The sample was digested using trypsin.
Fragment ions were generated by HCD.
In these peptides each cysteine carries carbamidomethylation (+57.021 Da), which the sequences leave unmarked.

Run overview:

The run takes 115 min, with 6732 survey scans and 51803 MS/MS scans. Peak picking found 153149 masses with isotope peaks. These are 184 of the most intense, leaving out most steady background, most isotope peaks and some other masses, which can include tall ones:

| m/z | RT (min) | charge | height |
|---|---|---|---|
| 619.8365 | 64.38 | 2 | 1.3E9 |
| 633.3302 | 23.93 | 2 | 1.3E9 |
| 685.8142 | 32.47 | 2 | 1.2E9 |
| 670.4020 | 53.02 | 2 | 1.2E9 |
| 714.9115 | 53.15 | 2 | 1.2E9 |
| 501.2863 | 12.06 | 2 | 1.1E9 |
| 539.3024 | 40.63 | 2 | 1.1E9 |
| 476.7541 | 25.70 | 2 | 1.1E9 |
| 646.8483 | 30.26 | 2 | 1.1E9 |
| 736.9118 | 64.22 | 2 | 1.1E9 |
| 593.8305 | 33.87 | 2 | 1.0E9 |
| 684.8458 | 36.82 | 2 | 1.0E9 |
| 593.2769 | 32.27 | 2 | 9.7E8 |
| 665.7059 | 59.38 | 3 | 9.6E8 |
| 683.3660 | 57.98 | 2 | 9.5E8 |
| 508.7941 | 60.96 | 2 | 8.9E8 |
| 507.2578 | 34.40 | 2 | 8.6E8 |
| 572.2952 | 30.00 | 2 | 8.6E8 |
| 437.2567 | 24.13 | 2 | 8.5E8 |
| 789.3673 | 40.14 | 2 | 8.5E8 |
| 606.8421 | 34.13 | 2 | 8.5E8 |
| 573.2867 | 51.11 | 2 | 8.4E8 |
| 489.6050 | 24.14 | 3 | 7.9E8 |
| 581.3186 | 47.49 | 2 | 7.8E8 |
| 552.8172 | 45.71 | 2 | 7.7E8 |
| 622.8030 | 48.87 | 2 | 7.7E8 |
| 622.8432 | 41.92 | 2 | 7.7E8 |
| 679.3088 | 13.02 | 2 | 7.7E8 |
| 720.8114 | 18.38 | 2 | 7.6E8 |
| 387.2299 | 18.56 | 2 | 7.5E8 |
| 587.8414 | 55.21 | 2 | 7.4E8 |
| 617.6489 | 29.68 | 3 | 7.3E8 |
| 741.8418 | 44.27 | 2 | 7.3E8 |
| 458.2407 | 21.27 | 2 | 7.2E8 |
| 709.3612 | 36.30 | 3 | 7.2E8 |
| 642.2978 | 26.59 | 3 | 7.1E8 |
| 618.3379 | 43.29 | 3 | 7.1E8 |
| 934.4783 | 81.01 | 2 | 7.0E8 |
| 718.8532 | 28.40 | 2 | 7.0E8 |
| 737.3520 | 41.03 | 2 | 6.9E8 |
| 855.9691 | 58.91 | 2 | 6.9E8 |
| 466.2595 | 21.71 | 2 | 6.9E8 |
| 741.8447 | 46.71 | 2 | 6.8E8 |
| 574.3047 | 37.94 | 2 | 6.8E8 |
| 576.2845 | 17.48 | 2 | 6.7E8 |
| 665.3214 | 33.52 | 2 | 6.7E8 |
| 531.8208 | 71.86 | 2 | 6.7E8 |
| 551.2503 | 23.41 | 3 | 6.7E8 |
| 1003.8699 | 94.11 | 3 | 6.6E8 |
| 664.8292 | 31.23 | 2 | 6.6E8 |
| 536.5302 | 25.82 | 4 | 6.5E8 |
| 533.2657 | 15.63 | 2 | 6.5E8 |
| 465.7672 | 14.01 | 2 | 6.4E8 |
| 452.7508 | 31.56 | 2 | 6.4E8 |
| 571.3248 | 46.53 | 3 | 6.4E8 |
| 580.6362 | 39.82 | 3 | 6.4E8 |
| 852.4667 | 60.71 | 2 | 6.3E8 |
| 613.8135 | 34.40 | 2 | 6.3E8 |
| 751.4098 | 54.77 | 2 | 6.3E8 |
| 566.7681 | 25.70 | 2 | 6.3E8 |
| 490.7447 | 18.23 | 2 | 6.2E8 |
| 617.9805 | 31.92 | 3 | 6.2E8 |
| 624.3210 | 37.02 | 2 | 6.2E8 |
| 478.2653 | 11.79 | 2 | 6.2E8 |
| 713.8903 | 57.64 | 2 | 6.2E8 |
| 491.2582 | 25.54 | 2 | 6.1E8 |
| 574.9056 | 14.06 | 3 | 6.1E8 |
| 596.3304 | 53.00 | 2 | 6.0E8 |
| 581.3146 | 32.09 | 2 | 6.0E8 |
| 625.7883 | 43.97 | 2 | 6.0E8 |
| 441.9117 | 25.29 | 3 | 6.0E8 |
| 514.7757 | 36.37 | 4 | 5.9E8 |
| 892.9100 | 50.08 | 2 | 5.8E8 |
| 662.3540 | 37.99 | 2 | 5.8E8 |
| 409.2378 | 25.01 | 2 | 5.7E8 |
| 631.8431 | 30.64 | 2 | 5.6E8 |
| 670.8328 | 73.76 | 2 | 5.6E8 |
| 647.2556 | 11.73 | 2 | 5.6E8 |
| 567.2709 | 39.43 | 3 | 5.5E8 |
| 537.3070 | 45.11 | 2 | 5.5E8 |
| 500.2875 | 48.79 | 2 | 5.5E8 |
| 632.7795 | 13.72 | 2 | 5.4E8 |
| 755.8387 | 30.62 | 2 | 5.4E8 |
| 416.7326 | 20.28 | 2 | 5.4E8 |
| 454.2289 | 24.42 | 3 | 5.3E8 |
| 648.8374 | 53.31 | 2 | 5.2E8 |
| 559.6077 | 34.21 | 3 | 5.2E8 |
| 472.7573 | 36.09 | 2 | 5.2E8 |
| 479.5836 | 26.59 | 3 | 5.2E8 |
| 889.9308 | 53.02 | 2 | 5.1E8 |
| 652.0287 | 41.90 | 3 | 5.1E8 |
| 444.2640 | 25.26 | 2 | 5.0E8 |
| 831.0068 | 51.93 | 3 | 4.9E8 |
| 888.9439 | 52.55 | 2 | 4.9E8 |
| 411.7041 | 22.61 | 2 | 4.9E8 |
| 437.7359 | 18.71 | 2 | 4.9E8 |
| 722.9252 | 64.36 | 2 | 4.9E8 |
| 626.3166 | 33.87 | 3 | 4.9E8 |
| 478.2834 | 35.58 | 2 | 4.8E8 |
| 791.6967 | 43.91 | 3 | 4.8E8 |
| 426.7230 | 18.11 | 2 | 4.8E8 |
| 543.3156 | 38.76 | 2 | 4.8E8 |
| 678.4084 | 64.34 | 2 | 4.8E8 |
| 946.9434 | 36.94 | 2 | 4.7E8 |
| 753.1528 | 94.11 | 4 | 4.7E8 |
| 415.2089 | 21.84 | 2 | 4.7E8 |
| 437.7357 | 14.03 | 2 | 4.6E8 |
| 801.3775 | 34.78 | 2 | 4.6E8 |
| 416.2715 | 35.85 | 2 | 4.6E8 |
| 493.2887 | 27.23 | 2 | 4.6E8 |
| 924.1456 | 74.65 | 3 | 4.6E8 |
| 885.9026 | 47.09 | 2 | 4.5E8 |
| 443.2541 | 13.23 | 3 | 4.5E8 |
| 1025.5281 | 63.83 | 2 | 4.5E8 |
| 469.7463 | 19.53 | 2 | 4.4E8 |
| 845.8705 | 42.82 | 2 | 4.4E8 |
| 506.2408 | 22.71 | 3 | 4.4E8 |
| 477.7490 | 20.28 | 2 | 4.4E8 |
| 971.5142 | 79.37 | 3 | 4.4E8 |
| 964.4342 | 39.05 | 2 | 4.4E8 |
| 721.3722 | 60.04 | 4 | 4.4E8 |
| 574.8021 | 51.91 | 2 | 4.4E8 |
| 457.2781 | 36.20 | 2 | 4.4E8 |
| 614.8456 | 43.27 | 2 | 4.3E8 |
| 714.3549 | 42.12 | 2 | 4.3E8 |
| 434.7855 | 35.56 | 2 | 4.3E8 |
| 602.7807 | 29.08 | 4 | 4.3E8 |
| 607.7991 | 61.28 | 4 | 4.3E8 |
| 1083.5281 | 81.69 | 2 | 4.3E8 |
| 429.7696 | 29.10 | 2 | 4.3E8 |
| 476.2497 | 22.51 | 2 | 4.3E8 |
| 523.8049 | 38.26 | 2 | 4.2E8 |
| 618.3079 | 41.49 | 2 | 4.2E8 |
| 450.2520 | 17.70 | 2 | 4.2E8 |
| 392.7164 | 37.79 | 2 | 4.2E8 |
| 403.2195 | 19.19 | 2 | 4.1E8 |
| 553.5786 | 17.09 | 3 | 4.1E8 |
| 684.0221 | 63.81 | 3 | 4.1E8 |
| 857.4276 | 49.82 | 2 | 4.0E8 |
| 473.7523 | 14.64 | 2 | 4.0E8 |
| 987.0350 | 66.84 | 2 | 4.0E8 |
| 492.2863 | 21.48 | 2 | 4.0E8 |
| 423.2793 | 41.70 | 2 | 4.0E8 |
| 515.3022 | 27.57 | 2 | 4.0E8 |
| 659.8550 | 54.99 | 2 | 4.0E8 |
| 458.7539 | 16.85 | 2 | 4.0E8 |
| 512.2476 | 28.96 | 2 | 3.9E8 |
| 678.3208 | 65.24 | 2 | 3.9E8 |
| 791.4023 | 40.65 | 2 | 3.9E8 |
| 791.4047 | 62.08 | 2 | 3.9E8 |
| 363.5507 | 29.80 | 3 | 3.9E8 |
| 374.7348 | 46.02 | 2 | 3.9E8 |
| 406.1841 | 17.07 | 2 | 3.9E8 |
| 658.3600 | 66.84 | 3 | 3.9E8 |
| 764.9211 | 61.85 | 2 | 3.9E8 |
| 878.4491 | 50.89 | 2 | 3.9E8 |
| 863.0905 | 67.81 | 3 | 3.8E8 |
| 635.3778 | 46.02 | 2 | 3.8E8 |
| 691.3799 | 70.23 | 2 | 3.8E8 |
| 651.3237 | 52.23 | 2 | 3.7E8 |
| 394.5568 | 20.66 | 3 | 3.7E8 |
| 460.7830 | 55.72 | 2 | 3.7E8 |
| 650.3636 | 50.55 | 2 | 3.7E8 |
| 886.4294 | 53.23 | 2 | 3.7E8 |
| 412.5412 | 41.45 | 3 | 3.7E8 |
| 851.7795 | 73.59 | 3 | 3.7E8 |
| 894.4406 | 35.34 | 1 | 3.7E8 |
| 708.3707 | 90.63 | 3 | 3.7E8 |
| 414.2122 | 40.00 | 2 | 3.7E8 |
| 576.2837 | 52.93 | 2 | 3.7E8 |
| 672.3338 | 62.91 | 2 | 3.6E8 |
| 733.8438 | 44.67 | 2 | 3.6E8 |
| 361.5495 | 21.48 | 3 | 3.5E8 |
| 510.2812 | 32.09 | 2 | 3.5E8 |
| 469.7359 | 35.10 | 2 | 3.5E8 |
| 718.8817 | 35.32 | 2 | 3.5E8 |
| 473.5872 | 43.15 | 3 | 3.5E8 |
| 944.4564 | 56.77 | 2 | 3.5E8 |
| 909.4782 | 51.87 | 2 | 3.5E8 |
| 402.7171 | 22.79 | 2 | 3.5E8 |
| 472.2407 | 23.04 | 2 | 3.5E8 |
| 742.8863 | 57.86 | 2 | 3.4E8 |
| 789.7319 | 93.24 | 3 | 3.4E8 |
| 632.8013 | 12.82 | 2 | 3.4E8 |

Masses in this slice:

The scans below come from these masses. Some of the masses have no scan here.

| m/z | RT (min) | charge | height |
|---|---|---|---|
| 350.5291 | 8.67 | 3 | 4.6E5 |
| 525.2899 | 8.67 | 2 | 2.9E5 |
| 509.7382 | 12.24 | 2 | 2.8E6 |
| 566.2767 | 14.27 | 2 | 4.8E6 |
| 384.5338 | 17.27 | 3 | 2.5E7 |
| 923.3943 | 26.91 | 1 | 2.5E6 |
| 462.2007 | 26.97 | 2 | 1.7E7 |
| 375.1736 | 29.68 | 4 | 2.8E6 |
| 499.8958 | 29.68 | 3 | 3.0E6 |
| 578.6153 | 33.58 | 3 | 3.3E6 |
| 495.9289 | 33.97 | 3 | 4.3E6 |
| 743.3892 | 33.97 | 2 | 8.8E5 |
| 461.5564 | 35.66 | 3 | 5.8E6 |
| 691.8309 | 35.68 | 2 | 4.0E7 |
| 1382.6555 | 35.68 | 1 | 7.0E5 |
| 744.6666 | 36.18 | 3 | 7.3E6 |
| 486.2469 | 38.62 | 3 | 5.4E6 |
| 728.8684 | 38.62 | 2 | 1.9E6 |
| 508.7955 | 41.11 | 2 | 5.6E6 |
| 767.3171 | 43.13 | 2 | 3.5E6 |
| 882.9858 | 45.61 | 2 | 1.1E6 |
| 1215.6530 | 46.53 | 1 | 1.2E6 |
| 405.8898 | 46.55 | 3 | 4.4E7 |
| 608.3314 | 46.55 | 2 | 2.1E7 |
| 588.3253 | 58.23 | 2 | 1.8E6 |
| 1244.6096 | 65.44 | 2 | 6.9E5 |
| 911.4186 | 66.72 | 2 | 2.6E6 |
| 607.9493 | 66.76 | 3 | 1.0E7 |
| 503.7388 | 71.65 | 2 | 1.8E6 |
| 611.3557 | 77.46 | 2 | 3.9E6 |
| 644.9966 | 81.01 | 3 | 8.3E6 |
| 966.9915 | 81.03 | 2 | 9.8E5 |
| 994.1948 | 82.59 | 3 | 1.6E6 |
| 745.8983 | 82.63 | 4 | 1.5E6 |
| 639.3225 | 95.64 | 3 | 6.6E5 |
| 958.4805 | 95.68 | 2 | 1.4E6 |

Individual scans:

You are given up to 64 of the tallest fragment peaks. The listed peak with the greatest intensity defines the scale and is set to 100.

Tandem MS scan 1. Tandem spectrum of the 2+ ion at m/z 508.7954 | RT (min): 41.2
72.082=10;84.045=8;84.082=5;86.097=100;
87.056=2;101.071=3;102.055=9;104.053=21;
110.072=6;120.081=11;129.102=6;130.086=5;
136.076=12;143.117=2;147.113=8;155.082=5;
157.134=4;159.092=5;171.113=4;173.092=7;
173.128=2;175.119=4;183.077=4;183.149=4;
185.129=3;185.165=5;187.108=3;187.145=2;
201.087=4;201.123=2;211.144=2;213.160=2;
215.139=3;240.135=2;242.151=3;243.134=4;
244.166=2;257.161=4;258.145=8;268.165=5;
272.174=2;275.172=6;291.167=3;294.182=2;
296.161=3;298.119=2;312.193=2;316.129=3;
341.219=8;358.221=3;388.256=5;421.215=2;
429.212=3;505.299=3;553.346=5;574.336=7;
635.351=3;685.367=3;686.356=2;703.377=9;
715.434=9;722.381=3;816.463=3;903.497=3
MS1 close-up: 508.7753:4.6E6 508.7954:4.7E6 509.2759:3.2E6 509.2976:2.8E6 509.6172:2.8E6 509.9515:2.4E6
Proposed sequence: IGMPLTISGK
Est. probability: 0.70
Peak identities:
* 84.082 = imm. K-NH3
* 86.097 = imm. L/I
* 104.053 = imm. M
* 129.102 = y1-H2O
* 130.086 = y1-NH3
* 143.117 = a2
* 147.113 = y1
* 171.113 = b2
* 173.128 = int. IS-CO
* 183.149 = int. PL-CO
* 187.108 = y2-NH3
* 187.145 = int. LT-CO
* 201.123 = int. IS
* 211.144 = int. PL
* 215.139 = int. LT
* 240.135 = int. ISG-H2O
* 258.145 = int. ISG
* 291.167 = y3
* 294.182 = int. PLT-H2O
* 312.193 = int. PLT
* 358.221 = y7²⁺
* 505.299 = y5
* 715.434 = y7
* 903.497 = y9

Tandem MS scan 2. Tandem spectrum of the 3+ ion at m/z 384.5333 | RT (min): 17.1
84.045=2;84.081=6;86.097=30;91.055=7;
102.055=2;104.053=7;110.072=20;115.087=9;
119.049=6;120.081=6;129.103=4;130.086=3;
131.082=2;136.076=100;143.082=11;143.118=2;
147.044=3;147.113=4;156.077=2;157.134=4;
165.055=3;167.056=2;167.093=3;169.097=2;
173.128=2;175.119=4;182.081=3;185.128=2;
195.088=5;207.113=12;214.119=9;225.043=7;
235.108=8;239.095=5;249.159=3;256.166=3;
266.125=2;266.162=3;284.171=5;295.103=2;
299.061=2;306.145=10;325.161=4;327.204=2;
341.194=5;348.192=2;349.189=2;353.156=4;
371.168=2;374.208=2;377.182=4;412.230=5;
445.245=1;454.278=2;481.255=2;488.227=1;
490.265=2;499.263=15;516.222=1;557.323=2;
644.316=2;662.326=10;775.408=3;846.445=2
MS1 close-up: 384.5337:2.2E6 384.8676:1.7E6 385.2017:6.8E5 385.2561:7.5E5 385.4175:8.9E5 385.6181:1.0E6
Proposed sequence: YAAALYSAGHK
Est. probability: 0.99
Peak identities:
* 84.081 = imm. K-NH3
* 86.097 = imm. L/I
* 110.072 = imm. H
* 115.087 = int. AA-CO
* 129.103 = y1-H2O
* 130.086 = y1-NH3
* 136.076 = imm. Y
* 143.082 = int. AA
* 147.113 = y1
* 157.134 = int. AL-CO
* 167.093 = int. GH-CO
* 185.128 = int. AL
* 195.088 = int. GH
* 207.113 = a2
* 214.119 = int. AAA
* 235.108 = b2
* 256.166 = int. AAL
* 266.125 = int. AGH
* 266.162 = y2-H2O
* 284.171 = y2
* 306.145 = b3
* 327.204 = int. AAAL
* 341.194 = y3
* 348.192 = int. ALY
* 349.189 = a4
* 353.156 = int. SAGH
* 377.182 = b4
* 412.230 = y4
* 481.255 = y5-H2O
* 490.265 = b5
* 499.263 = y5
* 644.316 = y6-H2O
* 662.326 = y6
* 775.408 = y7
* 846.445 = y8

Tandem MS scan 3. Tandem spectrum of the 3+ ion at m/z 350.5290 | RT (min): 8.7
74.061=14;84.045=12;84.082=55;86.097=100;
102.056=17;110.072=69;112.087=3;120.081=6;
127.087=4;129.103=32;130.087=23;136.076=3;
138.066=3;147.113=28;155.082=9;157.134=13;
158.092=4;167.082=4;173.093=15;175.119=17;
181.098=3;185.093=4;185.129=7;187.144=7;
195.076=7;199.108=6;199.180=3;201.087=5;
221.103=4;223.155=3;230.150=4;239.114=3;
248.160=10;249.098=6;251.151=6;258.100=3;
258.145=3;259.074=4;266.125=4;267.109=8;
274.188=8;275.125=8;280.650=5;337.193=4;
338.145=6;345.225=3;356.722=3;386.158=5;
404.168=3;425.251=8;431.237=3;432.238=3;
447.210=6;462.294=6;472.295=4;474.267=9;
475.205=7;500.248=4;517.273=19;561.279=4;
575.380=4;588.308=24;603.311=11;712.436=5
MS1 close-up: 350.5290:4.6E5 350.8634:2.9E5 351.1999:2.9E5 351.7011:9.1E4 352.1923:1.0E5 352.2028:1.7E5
Proposed sequence: AEHHLLTTK
Est. probability: 0.99
Peak identities:
* 74.061 = y1²⁺
* 84.045 = imm. E-H2O
* 84.082 = imm. K-NH3
* 86.097 = imm. L/I
* 102.056 = imm. E
* 110.072 = imm. H
* 129.103 = y1-H2O
* 130.087 = y1-NH3
* 147.113 = y1
* 173.093 = a2
* 201.087 = b2
* 223.155 = int. HL-CO
* 230.150 = y2-H2O
* 239.114 = int. EH-CO
* 248.160 = y2
* 249.098 = int. EH-H2O
* 251.151 = int. HL
* 267.109 = int. EH
* 275.125 = int. HH
* 338.145 = b3
* 356.722 = y6²⁺
* 386.158 = int. EHH-H2O
* 404.168 = int. EHH
* 425.251 = y7²⁺
* 447.210 = a4
* 462.294 = y4
* 475.205 = b4
* 575.380 = y5
* 712.436 = y6

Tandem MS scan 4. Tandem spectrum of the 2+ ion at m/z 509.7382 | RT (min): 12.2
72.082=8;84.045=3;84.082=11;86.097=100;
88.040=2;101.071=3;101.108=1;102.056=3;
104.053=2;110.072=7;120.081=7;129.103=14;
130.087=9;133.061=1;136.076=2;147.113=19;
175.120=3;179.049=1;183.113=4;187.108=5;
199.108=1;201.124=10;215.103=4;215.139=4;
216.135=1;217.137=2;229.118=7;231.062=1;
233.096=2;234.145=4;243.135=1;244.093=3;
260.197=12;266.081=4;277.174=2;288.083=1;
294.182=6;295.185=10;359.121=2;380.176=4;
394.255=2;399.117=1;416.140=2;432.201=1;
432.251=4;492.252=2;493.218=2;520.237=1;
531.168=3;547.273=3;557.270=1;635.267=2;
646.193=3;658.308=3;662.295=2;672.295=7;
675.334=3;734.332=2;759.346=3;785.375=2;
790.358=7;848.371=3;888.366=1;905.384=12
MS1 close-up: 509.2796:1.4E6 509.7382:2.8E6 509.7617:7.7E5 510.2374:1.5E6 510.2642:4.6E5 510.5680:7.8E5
Proposed sequence: IDDQDGDIK
Est. probability: 0.99
Peak identities:
* 84.045 = imm. Q-NH3
* 84.082 = imm. K-NH3
* 86.097 = imm. L/I
* 88.040 = imm. D
* 101.071 = imm. Q
* 101.108 = imm. K
* 129.103 = y1-H2O
* 130.087 = y1-NH3
* 147.113 = y1
* 201.124 = a2
* 229.118 = b2
* 231.062 = int. DD
* 244.093 = int. DQ
* 260.197 = y2
* 288.083 = int. DGD
* 359.121 = int. DDQ
* 416.140 = int. DQDG
* 547.273 = y5
* 658.308 = y6-NH3
* 675.334 = y6
* 790.358 = y7
* 888.366 = y8-NH3
* 905.384 = y8
Apparently also in the isolation window: LEEATHNVDESER (3+, m/z 510.24): y1 175.120, b2 243.135, y4 520.237, y5 635.267, y6 734.332, y7 848.371

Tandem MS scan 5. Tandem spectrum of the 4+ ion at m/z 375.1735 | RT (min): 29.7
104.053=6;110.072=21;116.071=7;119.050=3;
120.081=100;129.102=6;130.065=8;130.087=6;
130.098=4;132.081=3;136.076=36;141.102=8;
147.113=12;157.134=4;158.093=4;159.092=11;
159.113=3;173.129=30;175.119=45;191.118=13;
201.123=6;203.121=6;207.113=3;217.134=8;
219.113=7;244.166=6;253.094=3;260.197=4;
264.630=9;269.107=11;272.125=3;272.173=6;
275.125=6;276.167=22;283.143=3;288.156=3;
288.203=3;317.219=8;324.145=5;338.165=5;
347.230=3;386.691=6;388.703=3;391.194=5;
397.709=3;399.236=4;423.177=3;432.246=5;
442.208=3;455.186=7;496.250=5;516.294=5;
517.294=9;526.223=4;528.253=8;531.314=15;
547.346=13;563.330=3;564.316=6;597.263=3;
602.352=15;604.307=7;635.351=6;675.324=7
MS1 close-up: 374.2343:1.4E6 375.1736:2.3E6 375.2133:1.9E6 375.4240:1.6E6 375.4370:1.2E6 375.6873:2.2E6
Proposed sequence: MHWAAEPFHDTR
Est. probability: 0.99
Peak identities:
* 104.053 = imm. M
* 110.072 = imm. H
* 120.081 = imm. F
* 158.093 = y1-NH3
* 159.092 = imm. W
* 175.119 = y1
* 253.094 = int. HD
* 264.630 = y4²⁺
* 269.107 = b2
* 272.125 = int. AAE
* 276.167 = y2
* 324.145 = int. HW
* 338.165 = y5²⁺
* 386.691 = y6²⁺
* 391.194 = y3
* 442.208 = y7-H2O²⁺
* 455.186 = b3
* 526.223 = b4
* 528.253 = y4
* 597.263 = b5
* 675.324 = y5

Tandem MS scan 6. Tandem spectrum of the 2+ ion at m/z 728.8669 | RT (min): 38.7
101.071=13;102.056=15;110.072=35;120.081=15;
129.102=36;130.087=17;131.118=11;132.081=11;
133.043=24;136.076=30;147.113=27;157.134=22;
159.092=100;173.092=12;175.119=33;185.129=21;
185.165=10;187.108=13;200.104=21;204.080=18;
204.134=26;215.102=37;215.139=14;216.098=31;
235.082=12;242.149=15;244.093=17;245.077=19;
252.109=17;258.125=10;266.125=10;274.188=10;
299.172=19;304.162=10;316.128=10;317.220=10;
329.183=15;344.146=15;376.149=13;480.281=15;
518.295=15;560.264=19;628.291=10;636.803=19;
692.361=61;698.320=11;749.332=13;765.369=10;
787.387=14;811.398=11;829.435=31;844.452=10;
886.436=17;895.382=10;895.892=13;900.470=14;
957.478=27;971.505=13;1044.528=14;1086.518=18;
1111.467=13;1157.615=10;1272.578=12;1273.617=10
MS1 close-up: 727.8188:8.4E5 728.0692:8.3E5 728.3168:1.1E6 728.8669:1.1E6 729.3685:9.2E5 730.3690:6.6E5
Proposed sequence: IAWEAGHPDYLGK
Est. probability: 0.99
Peak identities:
* 102.056 = imm. E
* 110.072 = imm. H
* 129.102 = y1-H2O
* 130.087 = y1-NH3
* 136.076 = imm. Y
* 147.113 = y1
* 157.134 = a2
* 159.092 = imm. W
* 185.129 = b2
* 187.108 = y2-NH3
* 204.134 = y2
* 258.125 = int. AW
* 266.125 = int. AGH
* 316.128 = int. WE
* 317.220 = y3
* 376.149 = int. PDY
* 480.281 = y4
* 628.291 = y11-NH3²⁺
* 636.803 = y11²⁺
* 692.361 = y6
* 765.369 = b7
* 811.398 = y7-H2O
* 886.436 = y8
* 957.478 = y9
* 1086.518 = y10

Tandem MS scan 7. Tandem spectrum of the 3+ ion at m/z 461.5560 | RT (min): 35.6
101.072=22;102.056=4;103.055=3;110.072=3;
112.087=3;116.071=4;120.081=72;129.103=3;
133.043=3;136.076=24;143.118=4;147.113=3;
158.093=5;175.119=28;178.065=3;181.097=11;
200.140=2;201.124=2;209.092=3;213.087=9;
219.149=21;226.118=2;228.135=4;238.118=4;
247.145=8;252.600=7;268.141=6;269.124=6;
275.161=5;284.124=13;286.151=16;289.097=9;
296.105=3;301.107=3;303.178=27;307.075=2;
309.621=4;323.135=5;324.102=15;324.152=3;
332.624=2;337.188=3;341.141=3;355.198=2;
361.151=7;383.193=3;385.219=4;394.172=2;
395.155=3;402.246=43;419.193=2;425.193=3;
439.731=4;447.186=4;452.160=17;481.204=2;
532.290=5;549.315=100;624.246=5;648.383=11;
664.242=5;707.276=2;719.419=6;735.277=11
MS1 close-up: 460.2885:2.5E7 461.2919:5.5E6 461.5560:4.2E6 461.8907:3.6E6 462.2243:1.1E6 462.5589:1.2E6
Proposed sequence: YCQPDAVFVQR
Est. probability: 0.99
Peak identities:
* 101.072 = imm. Q
* 112.087 = imm. R-NH3
* 120.081 = imm. F
* 133.043 = imm. C(cam)
* 136.076 = imm. Y
* 158.093 = y1-NH3
* 175.119 = y1
* 200.140 = int. VQ-CO
* 213.087 = int. PD
* 219.149 = int. VF-CO
* 226.118 = int. QP
* 228.135 = int. VQ
* 247.145 = int. VF
* 275.161 = y4²⁺
* 284.124 = int. PDA
* 286.151 = y2-NH3
* 289.097 = int. CQ
* 296.105 = a2
* 303.178 = y2
* 324.102 = b2
* 383.193 = int. PDAV
* 385.219 = y3-NH3
* 402.246 = y3
* 452.160 = b3
* 532.290 = y4-NH3
* 549.315 = y4
* 648.383 = y5
* 664.242 = b5
* 719.419 = y6
* 735.277 = b6

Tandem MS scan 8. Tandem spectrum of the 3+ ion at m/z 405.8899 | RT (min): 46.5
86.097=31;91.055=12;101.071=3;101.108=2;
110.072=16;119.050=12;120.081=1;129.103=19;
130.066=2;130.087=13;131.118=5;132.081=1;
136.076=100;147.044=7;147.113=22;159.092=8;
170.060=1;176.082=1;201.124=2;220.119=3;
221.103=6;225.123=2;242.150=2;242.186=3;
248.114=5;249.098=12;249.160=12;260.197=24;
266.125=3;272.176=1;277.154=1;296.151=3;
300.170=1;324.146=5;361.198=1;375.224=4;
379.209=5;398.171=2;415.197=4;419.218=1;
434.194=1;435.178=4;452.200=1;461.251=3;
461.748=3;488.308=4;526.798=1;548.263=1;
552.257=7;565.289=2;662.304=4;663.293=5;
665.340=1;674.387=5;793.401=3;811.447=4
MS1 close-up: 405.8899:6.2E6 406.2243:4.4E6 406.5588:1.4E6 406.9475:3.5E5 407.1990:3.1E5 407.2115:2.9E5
Proposed sequence: YLQHWLDLK
Est. probability: 0.99
Peak identities:
* 86.097 = imm. L/I
* 101.071 = imm. Q
* 101.108 = imm. K
* 110.072 = imm. H
* 129.103 = y1-H2O
* 130.087 = y1-NH3
* 136.076 = imm. Y
* 147.113 = y1
* 159.092 = imm. W
* 242.150 = int. LQ
* 242.186 = y2-H2O
* 249.160 = a2
* 260.197 = y2
* 266.125 = int. QH
* 272.176 = int. WL-CO
* 277.154 = b2
* 296.151 = int. HW-CO
* 300.170 = int. WL
* 324.146 = int. HW
* 375.224 = y3
* 379.209 = int. LQH
* 415.197 = int. WLD
* 461.251 = y7-H2O²⁺
* 461.748 = y7-NH3²⁺
* 488.308 = y4
* 526.798 = y8²⁺
* 552.257 = int. HWLD
* 565.289 = int. LQHW
* 674.387 = y5
* 811.447 = y6

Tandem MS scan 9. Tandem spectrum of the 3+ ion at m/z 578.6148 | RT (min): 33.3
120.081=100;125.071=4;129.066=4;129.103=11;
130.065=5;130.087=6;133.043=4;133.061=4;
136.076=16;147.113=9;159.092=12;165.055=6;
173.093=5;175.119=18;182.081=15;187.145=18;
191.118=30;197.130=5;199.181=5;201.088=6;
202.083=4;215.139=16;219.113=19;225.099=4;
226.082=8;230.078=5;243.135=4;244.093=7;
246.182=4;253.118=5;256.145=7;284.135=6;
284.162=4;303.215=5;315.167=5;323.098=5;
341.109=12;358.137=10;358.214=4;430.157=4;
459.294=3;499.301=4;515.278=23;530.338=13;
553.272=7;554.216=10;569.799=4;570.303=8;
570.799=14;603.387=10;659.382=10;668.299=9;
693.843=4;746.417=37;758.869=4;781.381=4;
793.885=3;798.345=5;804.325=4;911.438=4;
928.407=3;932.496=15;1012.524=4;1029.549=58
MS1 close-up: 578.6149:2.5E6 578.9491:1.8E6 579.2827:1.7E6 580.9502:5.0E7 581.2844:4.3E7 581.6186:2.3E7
Proposed sequence: FAENDQPWSENIKR
Est. probability: 0.99
Peak identities:
* 120.081 = imm. F
* 159.092 = imm. W
* 173.093 = int. AE-CO
* 175.119 = y1
* 191.118 = a2
* 201.088 = int. AE
* 202.083 = int. ND-CO
* 219.113 = b2
* 226.082 = int. EN-H2O
* 230.078 = int. ND
* 244.093 = int. EN
* 303.215 = y2
* 358.137 = int. NDQ
* 430.157 = int. AEND
* 515.278 = y8²⁺
* 530.338 = y4
* 570.303 = y9-H2O²⁺
* 570.799 = y9-NH3²⁺
* 659.382 = y5
* 693.843 = y11²⁺
* 746.417 = y6
* 793.885 = y13²⁺
* 932.496 = y7
* 1012.524 = y8-NH3
* 1029.549 = y8

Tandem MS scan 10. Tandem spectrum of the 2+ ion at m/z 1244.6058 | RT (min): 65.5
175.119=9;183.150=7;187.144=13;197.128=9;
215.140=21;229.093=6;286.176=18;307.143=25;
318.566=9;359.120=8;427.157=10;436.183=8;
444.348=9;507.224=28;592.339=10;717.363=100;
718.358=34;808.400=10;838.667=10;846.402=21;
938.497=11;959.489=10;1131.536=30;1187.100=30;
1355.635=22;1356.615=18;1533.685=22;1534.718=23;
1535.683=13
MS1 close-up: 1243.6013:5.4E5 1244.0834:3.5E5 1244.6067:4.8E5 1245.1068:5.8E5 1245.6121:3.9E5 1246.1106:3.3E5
Proposed sequence: TLALTNNNICELGDIEPLAECK
Est. probability: 0.90
Peak identities:
* 187.144 = a2
* 197.128 = b2-H2O
* 215.140 = b2
* 229.093 = int. NN
* 286.176 = b3
* 307.143 = y2
* 436.183 = y3
* 507.224 = y4
* 717.363 = y6
* 846.402 = y7
* 938.497 = b9-NH3
* 959.489 = y8
* 1131.536 = y10
* 1533.685 = y13

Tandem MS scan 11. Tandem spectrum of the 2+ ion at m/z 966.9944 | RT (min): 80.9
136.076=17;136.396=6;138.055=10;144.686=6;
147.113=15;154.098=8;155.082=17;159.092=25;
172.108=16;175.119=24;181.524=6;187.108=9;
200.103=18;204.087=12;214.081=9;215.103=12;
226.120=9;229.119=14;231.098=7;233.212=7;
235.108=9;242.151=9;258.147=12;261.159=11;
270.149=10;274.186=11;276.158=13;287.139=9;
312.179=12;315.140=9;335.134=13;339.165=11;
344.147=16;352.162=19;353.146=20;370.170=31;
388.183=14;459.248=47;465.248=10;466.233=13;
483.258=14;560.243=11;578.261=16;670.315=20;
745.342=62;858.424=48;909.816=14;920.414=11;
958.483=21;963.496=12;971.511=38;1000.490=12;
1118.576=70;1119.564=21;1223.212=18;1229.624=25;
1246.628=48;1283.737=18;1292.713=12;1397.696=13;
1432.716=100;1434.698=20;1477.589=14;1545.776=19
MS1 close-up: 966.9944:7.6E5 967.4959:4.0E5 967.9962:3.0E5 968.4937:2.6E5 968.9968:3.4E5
Proposed sequence: QASTIWQFLLGNDFHR
Est. probability: 0.98
Peak identities:
* 159.092 = imm. W
* 172.108 = a2
* 175.119 = y1
* 200.103 = b2
* 261.159 = int. FL
* 287.139 = b3
* 312.179 = y2
* 370.170 = b4-H2O
* 388.183 = b4
* 459.248 = y3
* 483.258 = b5-H2O
* 670.315 = b6-NH3
* 745.342 = y6
* 858.424 = y7
* 958.483 = p-NH3²⁺
* 971.511 = y8
* 1118.576 = y9
* 1229.624 = y10-NH3
* 1246.628 = y10
* 1432.716 = y11
* 1545.776 = y12

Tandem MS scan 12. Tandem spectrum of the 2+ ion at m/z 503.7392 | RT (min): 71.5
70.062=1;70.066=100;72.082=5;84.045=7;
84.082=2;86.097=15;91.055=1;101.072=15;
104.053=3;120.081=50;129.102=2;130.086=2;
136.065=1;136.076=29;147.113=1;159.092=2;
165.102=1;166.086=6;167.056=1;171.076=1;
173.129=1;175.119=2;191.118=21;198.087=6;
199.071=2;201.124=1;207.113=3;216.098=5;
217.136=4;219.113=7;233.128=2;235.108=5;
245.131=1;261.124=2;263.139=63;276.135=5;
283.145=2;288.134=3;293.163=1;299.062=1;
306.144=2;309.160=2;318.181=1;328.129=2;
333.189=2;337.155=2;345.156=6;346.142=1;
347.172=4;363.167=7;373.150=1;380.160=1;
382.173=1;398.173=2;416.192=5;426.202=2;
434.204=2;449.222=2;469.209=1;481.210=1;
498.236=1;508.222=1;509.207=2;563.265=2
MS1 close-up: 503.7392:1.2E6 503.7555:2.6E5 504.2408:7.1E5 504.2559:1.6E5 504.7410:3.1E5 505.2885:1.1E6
Proposed sequence: AFQSFYPF
Est. probability: 0.99
Peak identities:
* 70.066 = imm. P
* 84.045 = imm. Q-NH3
* 101.072 = imm. Q
* 120.081 = imm. F
* 136.076 = imm. Y
* 166.086 = y1
* 191.118 = a2
* 198.087 = int. QS-H2O
* 207.113 = int. SF-CO
* 216.098 = int. QS
* 219.113 = b2
* 233.128 = int. YP-CO
* 235.108 = int. SF
* 245.131 = y2-H2O
* 261.124 = int. YP
* 263.139 = y2
* 276.135 = int. FQ
* 345.156 = int. FQS-H2O
* 347.172 = b3
* 363.167 = int. FQS
* 380.160 = int. SFY-H2O
* 398.173 = int. SFY
* 416.192 = b4-H2O
* 426.202 = y3
* 434.204 = b4
* 563.265 = b5-H2O

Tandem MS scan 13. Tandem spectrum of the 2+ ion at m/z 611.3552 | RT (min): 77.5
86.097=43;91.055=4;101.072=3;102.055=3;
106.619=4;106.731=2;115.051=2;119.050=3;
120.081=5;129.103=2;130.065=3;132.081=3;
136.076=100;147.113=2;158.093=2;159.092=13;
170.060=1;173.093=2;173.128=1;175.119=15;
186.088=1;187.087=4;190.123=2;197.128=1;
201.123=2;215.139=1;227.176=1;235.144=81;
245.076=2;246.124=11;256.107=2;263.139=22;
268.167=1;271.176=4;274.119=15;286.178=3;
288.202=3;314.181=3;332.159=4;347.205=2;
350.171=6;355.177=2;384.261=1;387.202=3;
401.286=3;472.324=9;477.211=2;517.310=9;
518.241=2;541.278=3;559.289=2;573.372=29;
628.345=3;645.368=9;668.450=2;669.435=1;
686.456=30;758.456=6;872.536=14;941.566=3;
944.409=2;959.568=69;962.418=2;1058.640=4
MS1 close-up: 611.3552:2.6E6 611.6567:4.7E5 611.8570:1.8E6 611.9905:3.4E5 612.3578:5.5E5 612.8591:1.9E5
Proposed sequence: YVSWLTAILR
Est. probability: 0.99
Peak identities:
* 86.097 = imm. L/I
* 136.076 = imm. Y
* 158.093 = y1-NH3
* 159.092 = imm. W
* 173.093 = int. TA
* 175.119 = y1
* 197.128 = int. LT-H2O
* 215.139 = int. LT
* 227.176 = int. IL
* 235.144 = a2
* 246.124 = int. SW-CO
* 256.107 = int. SW-H2O
* 263.139 = b2
* 268.167 = int. LTA-H2O
* 271.176 = y2-NH3
* 274.119 = int. SW
* 286.178 = int. LTA
* 288.202 = y2
* 332.159 = b3-H2O
* 350.171 = b3
* 384.261 = y3-NH3
* 387.202 = int. SWL
* 401.286 = y3
* 472.324 = y4
* 518.241 = b4-H2O
* 573.372 = y5
* 668.450 = y6-H2O
* 669.435 = y6-NH3
* 686.456 = y6
* 872.536 = y7
* 941.566 = y8-H2O
* 959.568 = y8
* 1058.640 = y9
Apparently also in the isolation window: QGYQQLDEIIQGLTAR (3+, m/z 611.66): b2 186.088, y3 347.205, b4 477.211, y5 517.310, y6 645.368, y7 758.456, b8 962.418

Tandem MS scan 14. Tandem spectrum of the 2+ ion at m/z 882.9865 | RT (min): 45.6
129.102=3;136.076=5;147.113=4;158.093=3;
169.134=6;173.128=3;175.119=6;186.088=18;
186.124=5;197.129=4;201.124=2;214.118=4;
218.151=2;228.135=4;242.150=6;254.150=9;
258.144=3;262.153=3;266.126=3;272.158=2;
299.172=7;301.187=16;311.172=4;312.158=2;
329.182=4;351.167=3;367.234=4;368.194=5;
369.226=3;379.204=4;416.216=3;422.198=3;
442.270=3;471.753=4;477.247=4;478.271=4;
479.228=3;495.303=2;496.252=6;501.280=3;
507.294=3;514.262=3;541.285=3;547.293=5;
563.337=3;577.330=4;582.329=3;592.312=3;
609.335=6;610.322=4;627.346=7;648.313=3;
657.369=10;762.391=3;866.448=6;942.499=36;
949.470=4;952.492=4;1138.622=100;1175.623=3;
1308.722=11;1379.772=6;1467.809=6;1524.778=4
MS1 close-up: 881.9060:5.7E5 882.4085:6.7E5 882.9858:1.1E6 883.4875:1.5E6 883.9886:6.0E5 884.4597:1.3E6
Proposed sequence: GQLSAGLPVPSTPQGISR
Est. probability: 0.99
Peak identities:
* 158.093 = a2
* 169.134 = int. PV-CO
* 173.128 = int. LS-CO
* 175.119 = y1
* 186.088 = b2
* 197.129 = int. PV
* 201.124 = int. LS
* 242.150 = int. QL
* 258.144 = int. GIS
* 262.153 = y2
* 299.172 = b3
* 311.172 = int. QLS-H2O
* 329.182 = int. QLS
* 367.234 = int. GLPV
* 368.194 = b4-H2O
* 471.753 = y9²⁺
* 496.252 = b6-H2O
* 514.262 = b6
* 609.335 = b7-H2O
* 610.322 = b7-NH3
* 627.346 = b7
* 657.369 = y6
* 942.499 = y9
* 1138.622 = y11
* 1308.722 = y13
* 1379.772 = y14

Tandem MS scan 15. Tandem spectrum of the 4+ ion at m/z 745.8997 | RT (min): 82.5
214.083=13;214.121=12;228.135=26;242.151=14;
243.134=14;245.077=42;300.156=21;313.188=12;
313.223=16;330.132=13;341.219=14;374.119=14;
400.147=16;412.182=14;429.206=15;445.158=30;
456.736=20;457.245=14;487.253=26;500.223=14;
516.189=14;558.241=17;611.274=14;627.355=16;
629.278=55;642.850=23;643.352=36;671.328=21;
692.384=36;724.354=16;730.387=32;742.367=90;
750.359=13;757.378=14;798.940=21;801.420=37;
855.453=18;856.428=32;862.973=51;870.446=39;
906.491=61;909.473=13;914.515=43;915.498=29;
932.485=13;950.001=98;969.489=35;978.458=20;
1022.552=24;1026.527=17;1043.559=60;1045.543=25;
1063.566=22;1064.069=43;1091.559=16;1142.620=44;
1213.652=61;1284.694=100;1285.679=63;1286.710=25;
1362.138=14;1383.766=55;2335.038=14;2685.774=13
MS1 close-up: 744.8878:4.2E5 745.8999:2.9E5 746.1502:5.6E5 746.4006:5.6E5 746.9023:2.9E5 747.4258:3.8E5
Proposed sequence: LADEEAILGGISSGANVVAAVELASRPENK
Est. probability: 0.99
Peak identities:
* 214.121 = int. NV
* 228.135 = int. LGG
* 242.151 = int. VAA
* 243.134 = int. EL
* 245.077 = int. DE
* 300.156 = b3
* 313.188 = int. NVV
* 330.132 = int. EEA
* 341.219 = int. ILGG
* 374.119 = int. DEE
* 429.206 = b4
* 445.158 = int. ADEE
* 487.253 = y4
* 558.241 = b5
* 611.274 = b6-H2O
* 629.278 = b6
* 642.850 = y12²⁺
* 643.352 = y5
* 692.384 = y13²⁺
* 724.354 = b7-H2O
* 730.387 = y6
* 742.367 = b7
* 798.940 = y15²⁺
* 801.420 = y7
* 855.453 = b8
* 862.973 = y17²⁺
* 906.491 = y18²⁺
* 914.515 = y8
* 950.001 = y19²⁺
* 969.489 = b10
* 1026.527 = y9-NH3
* 1043.559 = y9
* 1063.566 = y22²⁺
* 1064.069 = y22²⁺ M+1
* 1142.620 = y10
* 1213.652 = y11
* 1284.694 = y12
* 1383.766 = y13

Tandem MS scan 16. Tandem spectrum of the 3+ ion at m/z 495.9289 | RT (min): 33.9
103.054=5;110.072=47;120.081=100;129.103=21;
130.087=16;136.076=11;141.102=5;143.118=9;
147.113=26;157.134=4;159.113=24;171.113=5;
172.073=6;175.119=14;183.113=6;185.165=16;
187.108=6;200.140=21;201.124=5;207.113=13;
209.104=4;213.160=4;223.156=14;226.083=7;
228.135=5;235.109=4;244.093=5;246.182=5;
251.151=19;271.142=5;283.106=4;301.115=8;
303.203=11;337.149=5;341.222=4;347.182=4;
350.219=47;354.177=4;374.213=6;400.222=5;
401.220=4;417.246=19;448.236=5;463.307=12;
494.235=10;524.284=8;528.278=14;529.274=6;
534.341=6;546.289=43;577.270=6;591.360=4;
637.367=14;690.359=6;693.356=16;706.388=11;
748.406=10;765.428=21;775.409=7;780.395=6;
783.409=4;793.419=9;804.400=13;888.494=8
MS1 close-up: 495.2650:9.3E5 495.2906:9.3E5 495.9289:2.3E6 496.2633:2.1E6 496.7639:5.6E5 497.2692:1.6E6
Proposed sequence: VIHIAGDSFENGVK
Est. probability: 0.99
Peak identities:
* 110.072 = imm. H
* 120.081 = imm. F
* 129.103 = y1-H2O
* 130.087 = y1-NH3
* 147.113 = y1
* 172.073 = int. NG
* 185.165 = a2
* 207.113 = int. SF-CO
* 213.160 = b2
* 223.156 = int. IH-CO
* 226.083 = int. EN-H2O
* 235.109 = int. SF
* 244.093 = int. EN
* 246.182 = y2
* 251.151 = int. IH
* 271.142 = int. NGV
* 283.106 = int. ENG-H2O
* 301.115 = int. ENG
* 303.203 = y3
* 347.182 = y6²⁺
* 350.219 = b3
* 400.222 = y4-NH3
* 417.246 = y4
* 463.307 = b4
* 528.278 = y5-H2O
* 534.341 = b5
* 546.289 = y5
* 591.360 = b6
* 693.356 = y6
* 706.388 = b7
* 765.428 = a8
* 775.409 = b8-H2O
* 780.395 = y7
* 793.419 = b8

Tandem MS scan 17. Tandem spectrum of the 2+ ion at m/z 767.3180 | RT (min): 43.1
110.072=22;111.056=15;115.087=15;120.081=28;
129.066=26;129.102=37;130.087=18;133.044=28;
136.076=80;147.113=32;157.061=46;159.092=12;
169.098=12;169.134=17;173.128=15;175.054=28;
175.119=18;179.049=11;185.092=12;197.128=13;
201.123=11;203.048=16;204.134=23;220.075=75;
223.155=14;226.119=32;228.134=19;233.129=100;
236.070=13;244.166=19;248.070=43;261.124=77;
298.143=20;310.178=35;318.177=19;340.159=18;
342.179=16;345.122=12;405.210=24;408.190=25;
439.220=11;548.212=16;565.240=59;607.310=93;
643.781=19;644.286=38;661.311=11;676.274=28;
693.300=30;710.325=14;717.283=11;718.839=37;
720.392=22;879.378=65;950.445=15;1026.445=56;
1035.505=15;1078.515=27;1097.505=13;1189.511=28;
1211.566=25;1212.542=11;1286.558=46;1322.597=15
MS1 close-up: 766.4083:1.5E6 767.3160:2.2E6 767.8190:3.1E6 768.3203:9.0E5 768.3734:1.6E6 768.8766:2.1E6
Proposed sequence: CSPYFWQCSNGK
Est. probability: 0.99
Peak identities:
* 120.081 = imm. F
* 129.102 = y1-H2O
* 130.087 = y1-NH3
* 133.044 = a1
* 136.076 = imm. Y
* 147.113 = y1
* 159.092 = imm. W
* 185.092 = int. SP
* 204.134 = y2
* 220.075 = a2
* 233.129 = int. PY-CO
* 248.070 = b2
* 261.124 = int. PY
* 318.177 = y3
* 345.122 = b3
* 405.210 = y4
* 408.190 = int. PYF
* 548.212 = y5-NH3
* 565.240 = y5
* 643.781 = y10²⁺
* 676.274 = y6-NH3
* 693.300 = y6
* 879.378 = y7
* 1026.445 = y8
* 1189.511 = y9
* 1286.558 = y10

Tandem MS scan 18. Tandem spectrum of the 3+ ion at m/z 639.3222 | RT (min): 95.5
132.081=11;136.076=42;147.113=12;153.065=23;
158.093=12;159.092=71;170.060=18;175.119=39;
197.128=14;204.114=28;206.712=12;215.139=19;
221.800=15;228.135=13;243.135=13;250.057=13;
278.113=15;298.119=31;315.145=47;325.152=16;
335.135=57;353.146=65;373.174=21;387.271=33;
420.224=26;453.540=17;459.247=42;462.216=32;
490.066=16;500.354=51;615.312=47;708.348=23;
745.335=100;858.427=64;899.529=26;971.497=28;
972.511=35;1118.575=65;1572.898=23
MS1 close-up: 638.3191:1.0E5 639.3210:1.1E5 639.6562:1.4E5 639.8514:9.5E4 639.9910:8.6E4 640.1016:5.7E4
Relative to scan 11, the neutral mass is about 17.03 Da lighter. Recurring here: that scan's y1, y3, y6, y7, y8 and y9.
Proposed sequence: [Gln->pyro-Glu]-QASTIWQFLLGNDFHR
Est. probability: 0.90
Peak identities:
* 158.093 = y1-NH3
* 159.092 = imm. W
* 175.119 = y1
* 197.128 = int. TI-H2O
* 215.139 = int. TI
* 315.145 = int. WQ
* 353.146 = b4-H2O
* 373.174 = y6²⁺
* 459.247 = y3
* 462.216 = int. WQF
* 615.312 = y10-NH3²⁺
* 708.348 = y11-NH3²⁺
* 745.335 = y6
* 858.427 = y7
* 971.497 = y8
* 1118.575 = y9

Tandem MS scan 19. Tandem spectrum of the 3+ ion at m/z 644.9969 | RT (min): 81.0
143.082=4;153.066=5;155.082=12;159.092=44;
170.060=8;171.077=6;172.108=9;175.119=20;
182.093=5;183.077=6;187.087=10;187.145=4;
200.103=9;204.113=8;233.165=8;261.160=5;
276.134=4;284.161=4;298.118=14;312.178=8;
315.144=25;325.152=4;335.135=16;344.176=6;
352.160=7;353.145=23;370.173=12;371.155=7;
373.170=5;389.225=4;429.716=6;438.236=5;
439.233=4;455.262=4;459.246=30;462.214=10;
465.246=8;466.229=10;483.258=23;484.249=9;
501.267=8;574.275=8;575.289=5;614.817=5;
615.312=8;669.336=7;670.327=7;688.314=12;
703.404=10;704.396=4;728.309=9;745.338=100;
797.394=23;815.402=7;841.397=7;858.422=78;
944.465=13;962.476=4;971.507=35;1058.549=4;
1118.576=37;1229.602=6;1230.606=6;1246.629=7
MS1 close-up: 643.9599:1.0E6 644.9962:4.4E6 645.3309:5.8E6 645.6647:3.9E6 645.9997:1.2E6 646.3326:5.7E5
Same neutral mass as scan 11, in a different charge state and at about the same time. Recurring here: scan 11's y1, y2, y3, y6, y7, y8, y9 and y10.
Proposed sequence: QASTIWQFLLGNDFHR
Est. probability: 0.99
Peak identities:
* 159.092 = imm. W
* 172.108 = a2
* 175.119 = y1
* 182.093 = b2-H2O
* 183.077 = b2-NH3
* 200.103 = b2
* 233.165 = int. FL-CO
* 261.160 = int. FL
* 276.134 = int. QF
* 312.178 = y2
* 315.144 = int. WQ
* 370.173 = b4-H2O
* 371.155 = b4-NH3
* 373.170 = y6²⁺
* 429.716 = y7²⁺
* 459.246 = y3
* 462.214 = int. WQF
* 483.258 = b5-H2O
* 501.267 = b5
* 574.275 = y4
* 614.817 = y10-H2O²⁺
* 615.312 = y10-NH3²⁺
* 669.336 = b6-H2O
* 670.327 = b6-NH3
* 688.314 = y5
* 728.309 = y6-NH3
* 745.338 = y6
* 797.394 = b7-H2O
* 815.402 = b7
* 841.397 = y7-NH3
* 858.422 = y7
* 944.465 = b8-H2O
* 962.476 = b8
* 971.507 = y8
* 1118.576 = y9
* 1229.602 = y10-NH3
* 1230.606 = y10-NH3 M+1
* 1246.629 = y10

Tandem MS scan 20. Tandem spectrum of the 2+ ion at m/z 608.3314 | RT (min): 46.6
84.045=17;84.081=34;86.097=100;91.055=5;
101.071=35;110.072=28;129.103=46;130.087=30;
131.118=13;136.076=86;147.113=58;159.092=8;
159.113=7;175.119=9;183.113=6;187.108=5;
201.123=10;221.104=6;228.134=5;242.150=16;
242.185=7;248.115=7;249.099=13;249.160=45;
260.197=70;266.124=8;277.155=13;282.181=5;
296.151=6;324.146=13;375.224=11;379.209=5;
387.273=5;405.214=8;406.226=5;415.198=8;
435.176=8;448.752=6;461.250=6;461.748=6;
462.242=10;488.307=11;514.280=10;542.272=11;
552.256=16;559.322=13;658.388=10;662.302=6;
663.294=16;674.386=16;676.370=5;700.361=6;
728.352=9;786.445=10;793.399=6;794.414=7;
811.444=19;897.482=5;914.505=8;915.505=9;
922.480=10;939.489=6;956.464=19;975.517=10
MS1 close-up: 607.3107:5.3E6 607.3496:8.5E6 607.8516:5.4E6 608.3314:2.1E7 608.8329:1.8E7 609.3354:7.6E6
The same neutral mass as scan 8, at another charge and at about the same time. Recurring here: that scan's b2, y1, y2, y3, y4, y5 and y6.
Proposed sequence: YLQHWLDLK
Est. probability: 0.99
Peak identities:
* 84.045 = imm. Q-NH3
* 84.081 = imm. K-NH3
* 86.097 = imm. L/I
* 101.071 = imm. Q
* 110.072 = imm. H
* 129.103 = y1-H2O
* 130.087 = y1-NH3
* 136.076 = imm. Y
* 147.113 = y1
* 159.092 = imm. W
* 242.150 = int. LQ
* 242.185 = y2-H2O
* 249.160 = a2
* 260.197 = y2
* 266.124 = int. QH
* 277.155 = b2
* 296.151 = int. HW-CO
* 324.146 = int. HW
* 375.224 = y3
* 379.209 = int. LQH
* 405.214 = b3
* 406.226 = y6²⁺
* 415.198 = int. WLD
* 461.250 = y7-H2O²⁺
* 461.748 = y7-NH3²⁺
* 488.307 = y4
* 514.280 = a4
* 542.272 = b4
* 552.256 = int. HWLD
* 674.386 = y5
* 700.361 = a5
* 728.352 = b5
* 794.414 = y6-NH3
* 811.444 = y6
* 922.480 = y7-NH3
* 956.464 = b7

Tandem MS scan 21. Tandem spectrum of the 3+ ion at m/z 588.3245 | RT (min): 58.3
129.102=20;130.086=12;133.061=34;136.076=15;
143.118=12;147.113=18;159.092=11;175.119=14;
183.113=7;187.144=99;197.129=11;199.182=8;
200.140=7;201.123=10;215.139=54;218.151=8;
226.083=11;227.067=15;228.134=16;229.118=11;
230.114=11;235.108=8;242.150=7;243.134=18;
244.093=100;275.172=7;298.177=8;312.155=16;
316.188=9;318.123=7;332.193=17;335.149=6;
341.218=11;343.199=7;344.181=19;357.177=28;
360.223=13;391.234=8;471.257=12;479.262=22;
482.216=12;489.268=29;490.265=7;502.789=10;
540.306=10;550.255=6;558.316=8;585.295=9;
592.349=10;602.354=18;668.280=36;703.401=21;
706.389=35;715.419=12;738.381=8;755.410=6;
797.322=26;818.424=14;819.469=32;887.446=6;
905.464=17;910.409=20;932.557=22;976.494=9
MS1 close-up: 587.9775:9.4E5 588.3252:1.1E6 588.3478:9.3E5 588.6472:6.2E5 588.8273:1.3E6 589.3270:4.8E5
Proposed sequence: unassigned

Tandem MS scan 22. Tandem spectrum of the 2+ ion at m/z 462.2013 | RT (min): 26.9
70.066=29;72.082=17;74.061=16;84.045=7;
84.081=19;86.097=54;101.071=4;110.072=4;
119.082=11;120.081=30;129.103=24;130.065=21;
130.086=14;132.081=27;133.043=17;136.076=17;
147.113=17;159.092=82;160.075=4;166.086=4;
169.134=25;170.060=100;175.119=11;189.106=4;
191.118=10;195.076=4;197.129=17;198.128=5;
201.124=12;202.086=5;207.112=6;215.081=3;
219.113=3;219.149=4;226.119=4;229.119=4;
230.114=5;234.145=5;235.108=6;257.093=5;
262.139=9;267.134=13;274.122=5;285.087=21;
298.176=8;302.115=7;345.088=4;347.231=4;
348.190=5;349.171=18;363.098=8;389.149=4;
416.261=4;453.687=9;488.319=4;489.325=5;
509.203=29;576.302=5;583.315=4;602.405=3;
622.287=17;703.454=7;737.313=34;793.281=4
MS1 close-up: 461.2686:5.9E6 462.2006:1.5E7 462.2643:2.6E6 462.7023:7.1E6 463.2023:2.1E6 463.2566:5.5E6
Proposed sequence: WDICSDK
Est. probability: 0.99
Peak identities:
* 84.081 = imm. K-NH3
* 86.097 = imm. L/I
* 129.103 = y1-H2O
* 130.086 = y1-NH3
* 133.043 = imm. C(cam)
* 147.113 = y1
* 159.092 = imm. W
* 262.139 = y2
* 274.122 = a2
* 302.115 = b2
* 345.088 = int. CSD-H2O
* 349.171 = y3
* 363.098 = int. CSD
* 389.149 = int. DIC
* 453.687 = p-NH3²⁺
* 509.203 = y4
* 622.287 = y5
* 737.313 = y6

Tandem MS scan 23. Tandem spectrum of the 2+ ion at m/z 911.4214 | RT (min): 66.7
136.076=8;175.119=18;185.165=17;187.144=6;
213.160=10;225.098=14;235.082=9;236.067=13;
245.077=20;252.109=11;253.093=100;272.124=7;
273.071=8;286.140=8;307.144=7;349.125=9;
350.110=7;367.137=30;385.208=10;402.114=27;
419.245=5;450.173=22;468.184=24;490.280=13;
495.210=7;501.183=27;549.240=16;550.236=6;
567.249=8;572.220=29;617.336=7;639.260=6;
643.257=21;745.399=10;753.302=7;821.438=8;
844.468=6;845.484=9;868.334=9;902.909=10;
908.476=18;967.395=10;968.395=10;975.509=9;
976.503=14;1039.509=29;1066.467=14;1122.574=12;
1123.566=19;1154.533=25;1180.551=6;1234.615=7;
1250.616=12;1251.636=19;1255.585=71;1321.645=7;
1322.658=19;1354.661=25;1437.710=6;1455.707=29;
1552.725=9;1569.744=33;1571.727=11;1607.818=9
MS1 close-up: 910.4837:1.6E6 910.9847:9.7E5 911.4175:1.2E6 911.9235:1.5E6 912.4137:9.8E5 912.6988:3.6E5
Proposed sequence: DHNTVTDMSSMIALMR
Est. probability: 0.99
Peak identities:
* 175.119 = y1
* 225.098 = a2
* 235.082 = b2-H2O
* 252.109 = int. HN
* 253.093 = b2
* 349.125 = b3-H2O
* 350.110 = b3-NH3
* 367.137 = b3
* 419.245 = y3
* 450.173 = b4-H2O
* 468.184 = b4
* 490.280 = y4
* 549.240 = b5-H2O
* 567.249 = b5
* 821.438 = y7
* 902.909 = p-NH3²⁺
* 908.476 = y8
* 1039.509 = y9
* 1154.533 = y10
* 1255.585 = y11
* 1354.661 = y12
* 1455.707 = y13
* 1552.725 = y14-NH3
* 1569.744 = y14
Apparently also in the isolation window: IVGDLAQFMVQNNLTR (2+, m/z 909.98): b2 213.160, b4 385.208, y5 617.336, y6 745.399, y7 844.468, y8 975.509, y9 1122.574

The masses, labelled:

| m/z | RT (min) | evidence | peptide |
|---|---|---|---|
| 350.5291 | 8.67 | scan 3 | AEHHLLTTK |
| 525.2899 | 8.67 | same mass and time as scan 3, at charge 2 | AEHHLLTTK |
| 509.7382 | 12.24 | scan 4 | IDDQDGDIK |
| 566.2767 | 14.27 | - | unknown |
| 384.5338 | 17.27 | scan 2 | YAAALYSAGHK |
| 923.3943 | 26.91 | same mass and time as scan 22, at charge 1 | WDICSDK |
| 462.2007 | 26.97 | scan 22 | WDICSDK |
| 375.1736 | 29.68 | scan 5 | MHWAAEPFHDTR |
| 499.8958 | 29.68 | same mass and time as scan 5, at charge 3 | MHWAAEPFHDTR |
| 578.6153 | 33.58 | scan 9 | FAENDQPWSENIKR |
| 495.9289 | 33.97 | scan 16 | VIHIAGDSFENGVK |
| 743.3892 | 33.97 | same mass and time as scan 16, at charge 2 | VIHIAGDSFENGVK |
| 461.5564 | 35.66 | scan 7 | YCQPDAVFVQR |
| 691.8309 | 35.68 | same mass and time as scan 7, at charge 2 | YCQPDAVFVQR |
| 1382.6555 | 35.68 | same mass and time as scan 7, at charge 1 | YCQPDAVFVQR |
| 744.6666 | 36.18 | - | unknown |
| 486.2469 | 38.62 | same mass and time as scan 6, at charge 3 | IAWEAGHPDYLGK |
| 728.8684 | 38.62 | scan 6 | IAWEAGHPDYLGK |
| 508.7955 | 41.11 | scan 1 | IGMPLTISGK (uncertain) |
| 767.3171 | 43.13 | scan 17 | CSPYFWQCSNGK |
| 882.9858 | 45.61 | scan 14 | GQLSAGLPVPSTPQGISR |
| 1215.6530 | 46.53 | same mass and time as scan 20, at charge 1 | YLQHWLDLK |
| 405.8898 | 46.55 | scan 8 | YLQHWLDLK |
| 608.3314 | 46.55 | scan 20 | YLQHWLDLK |
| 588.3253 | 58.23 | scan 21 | unknown |
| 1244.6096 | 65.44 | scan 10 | TLALTNNNICELGDIEPLAECK |
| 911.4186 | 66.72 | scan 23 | DHNTVTDMSSMIALMR |
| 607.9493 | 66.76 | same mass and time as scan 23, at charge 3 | DHNTVTDMSSMIALMR |
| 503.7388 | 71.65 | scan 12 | AFQSFYPF |
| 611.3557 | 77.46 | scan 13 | YVSWLTAILR |
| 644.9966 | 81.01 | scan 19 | QASTIWQFLLGNDFHR |
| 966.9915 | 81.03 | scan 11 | QASTIWQFLLGNDFHR |
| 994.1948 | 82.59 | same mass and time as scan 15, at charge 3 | LADEEAILGGISSGANVVAAVELASRPENK |
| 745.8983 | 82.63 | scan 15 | LADEEAILGGISSGANVVAAVELASRPENK |
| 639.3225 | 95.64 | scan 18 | [Gln->pyro-Glu]-QASTIWQFLLGNDFHR |
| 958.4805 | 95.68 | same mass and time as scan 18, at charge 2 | [Gln->pyro-Glu]-QASTIWQFLLGNDFHR |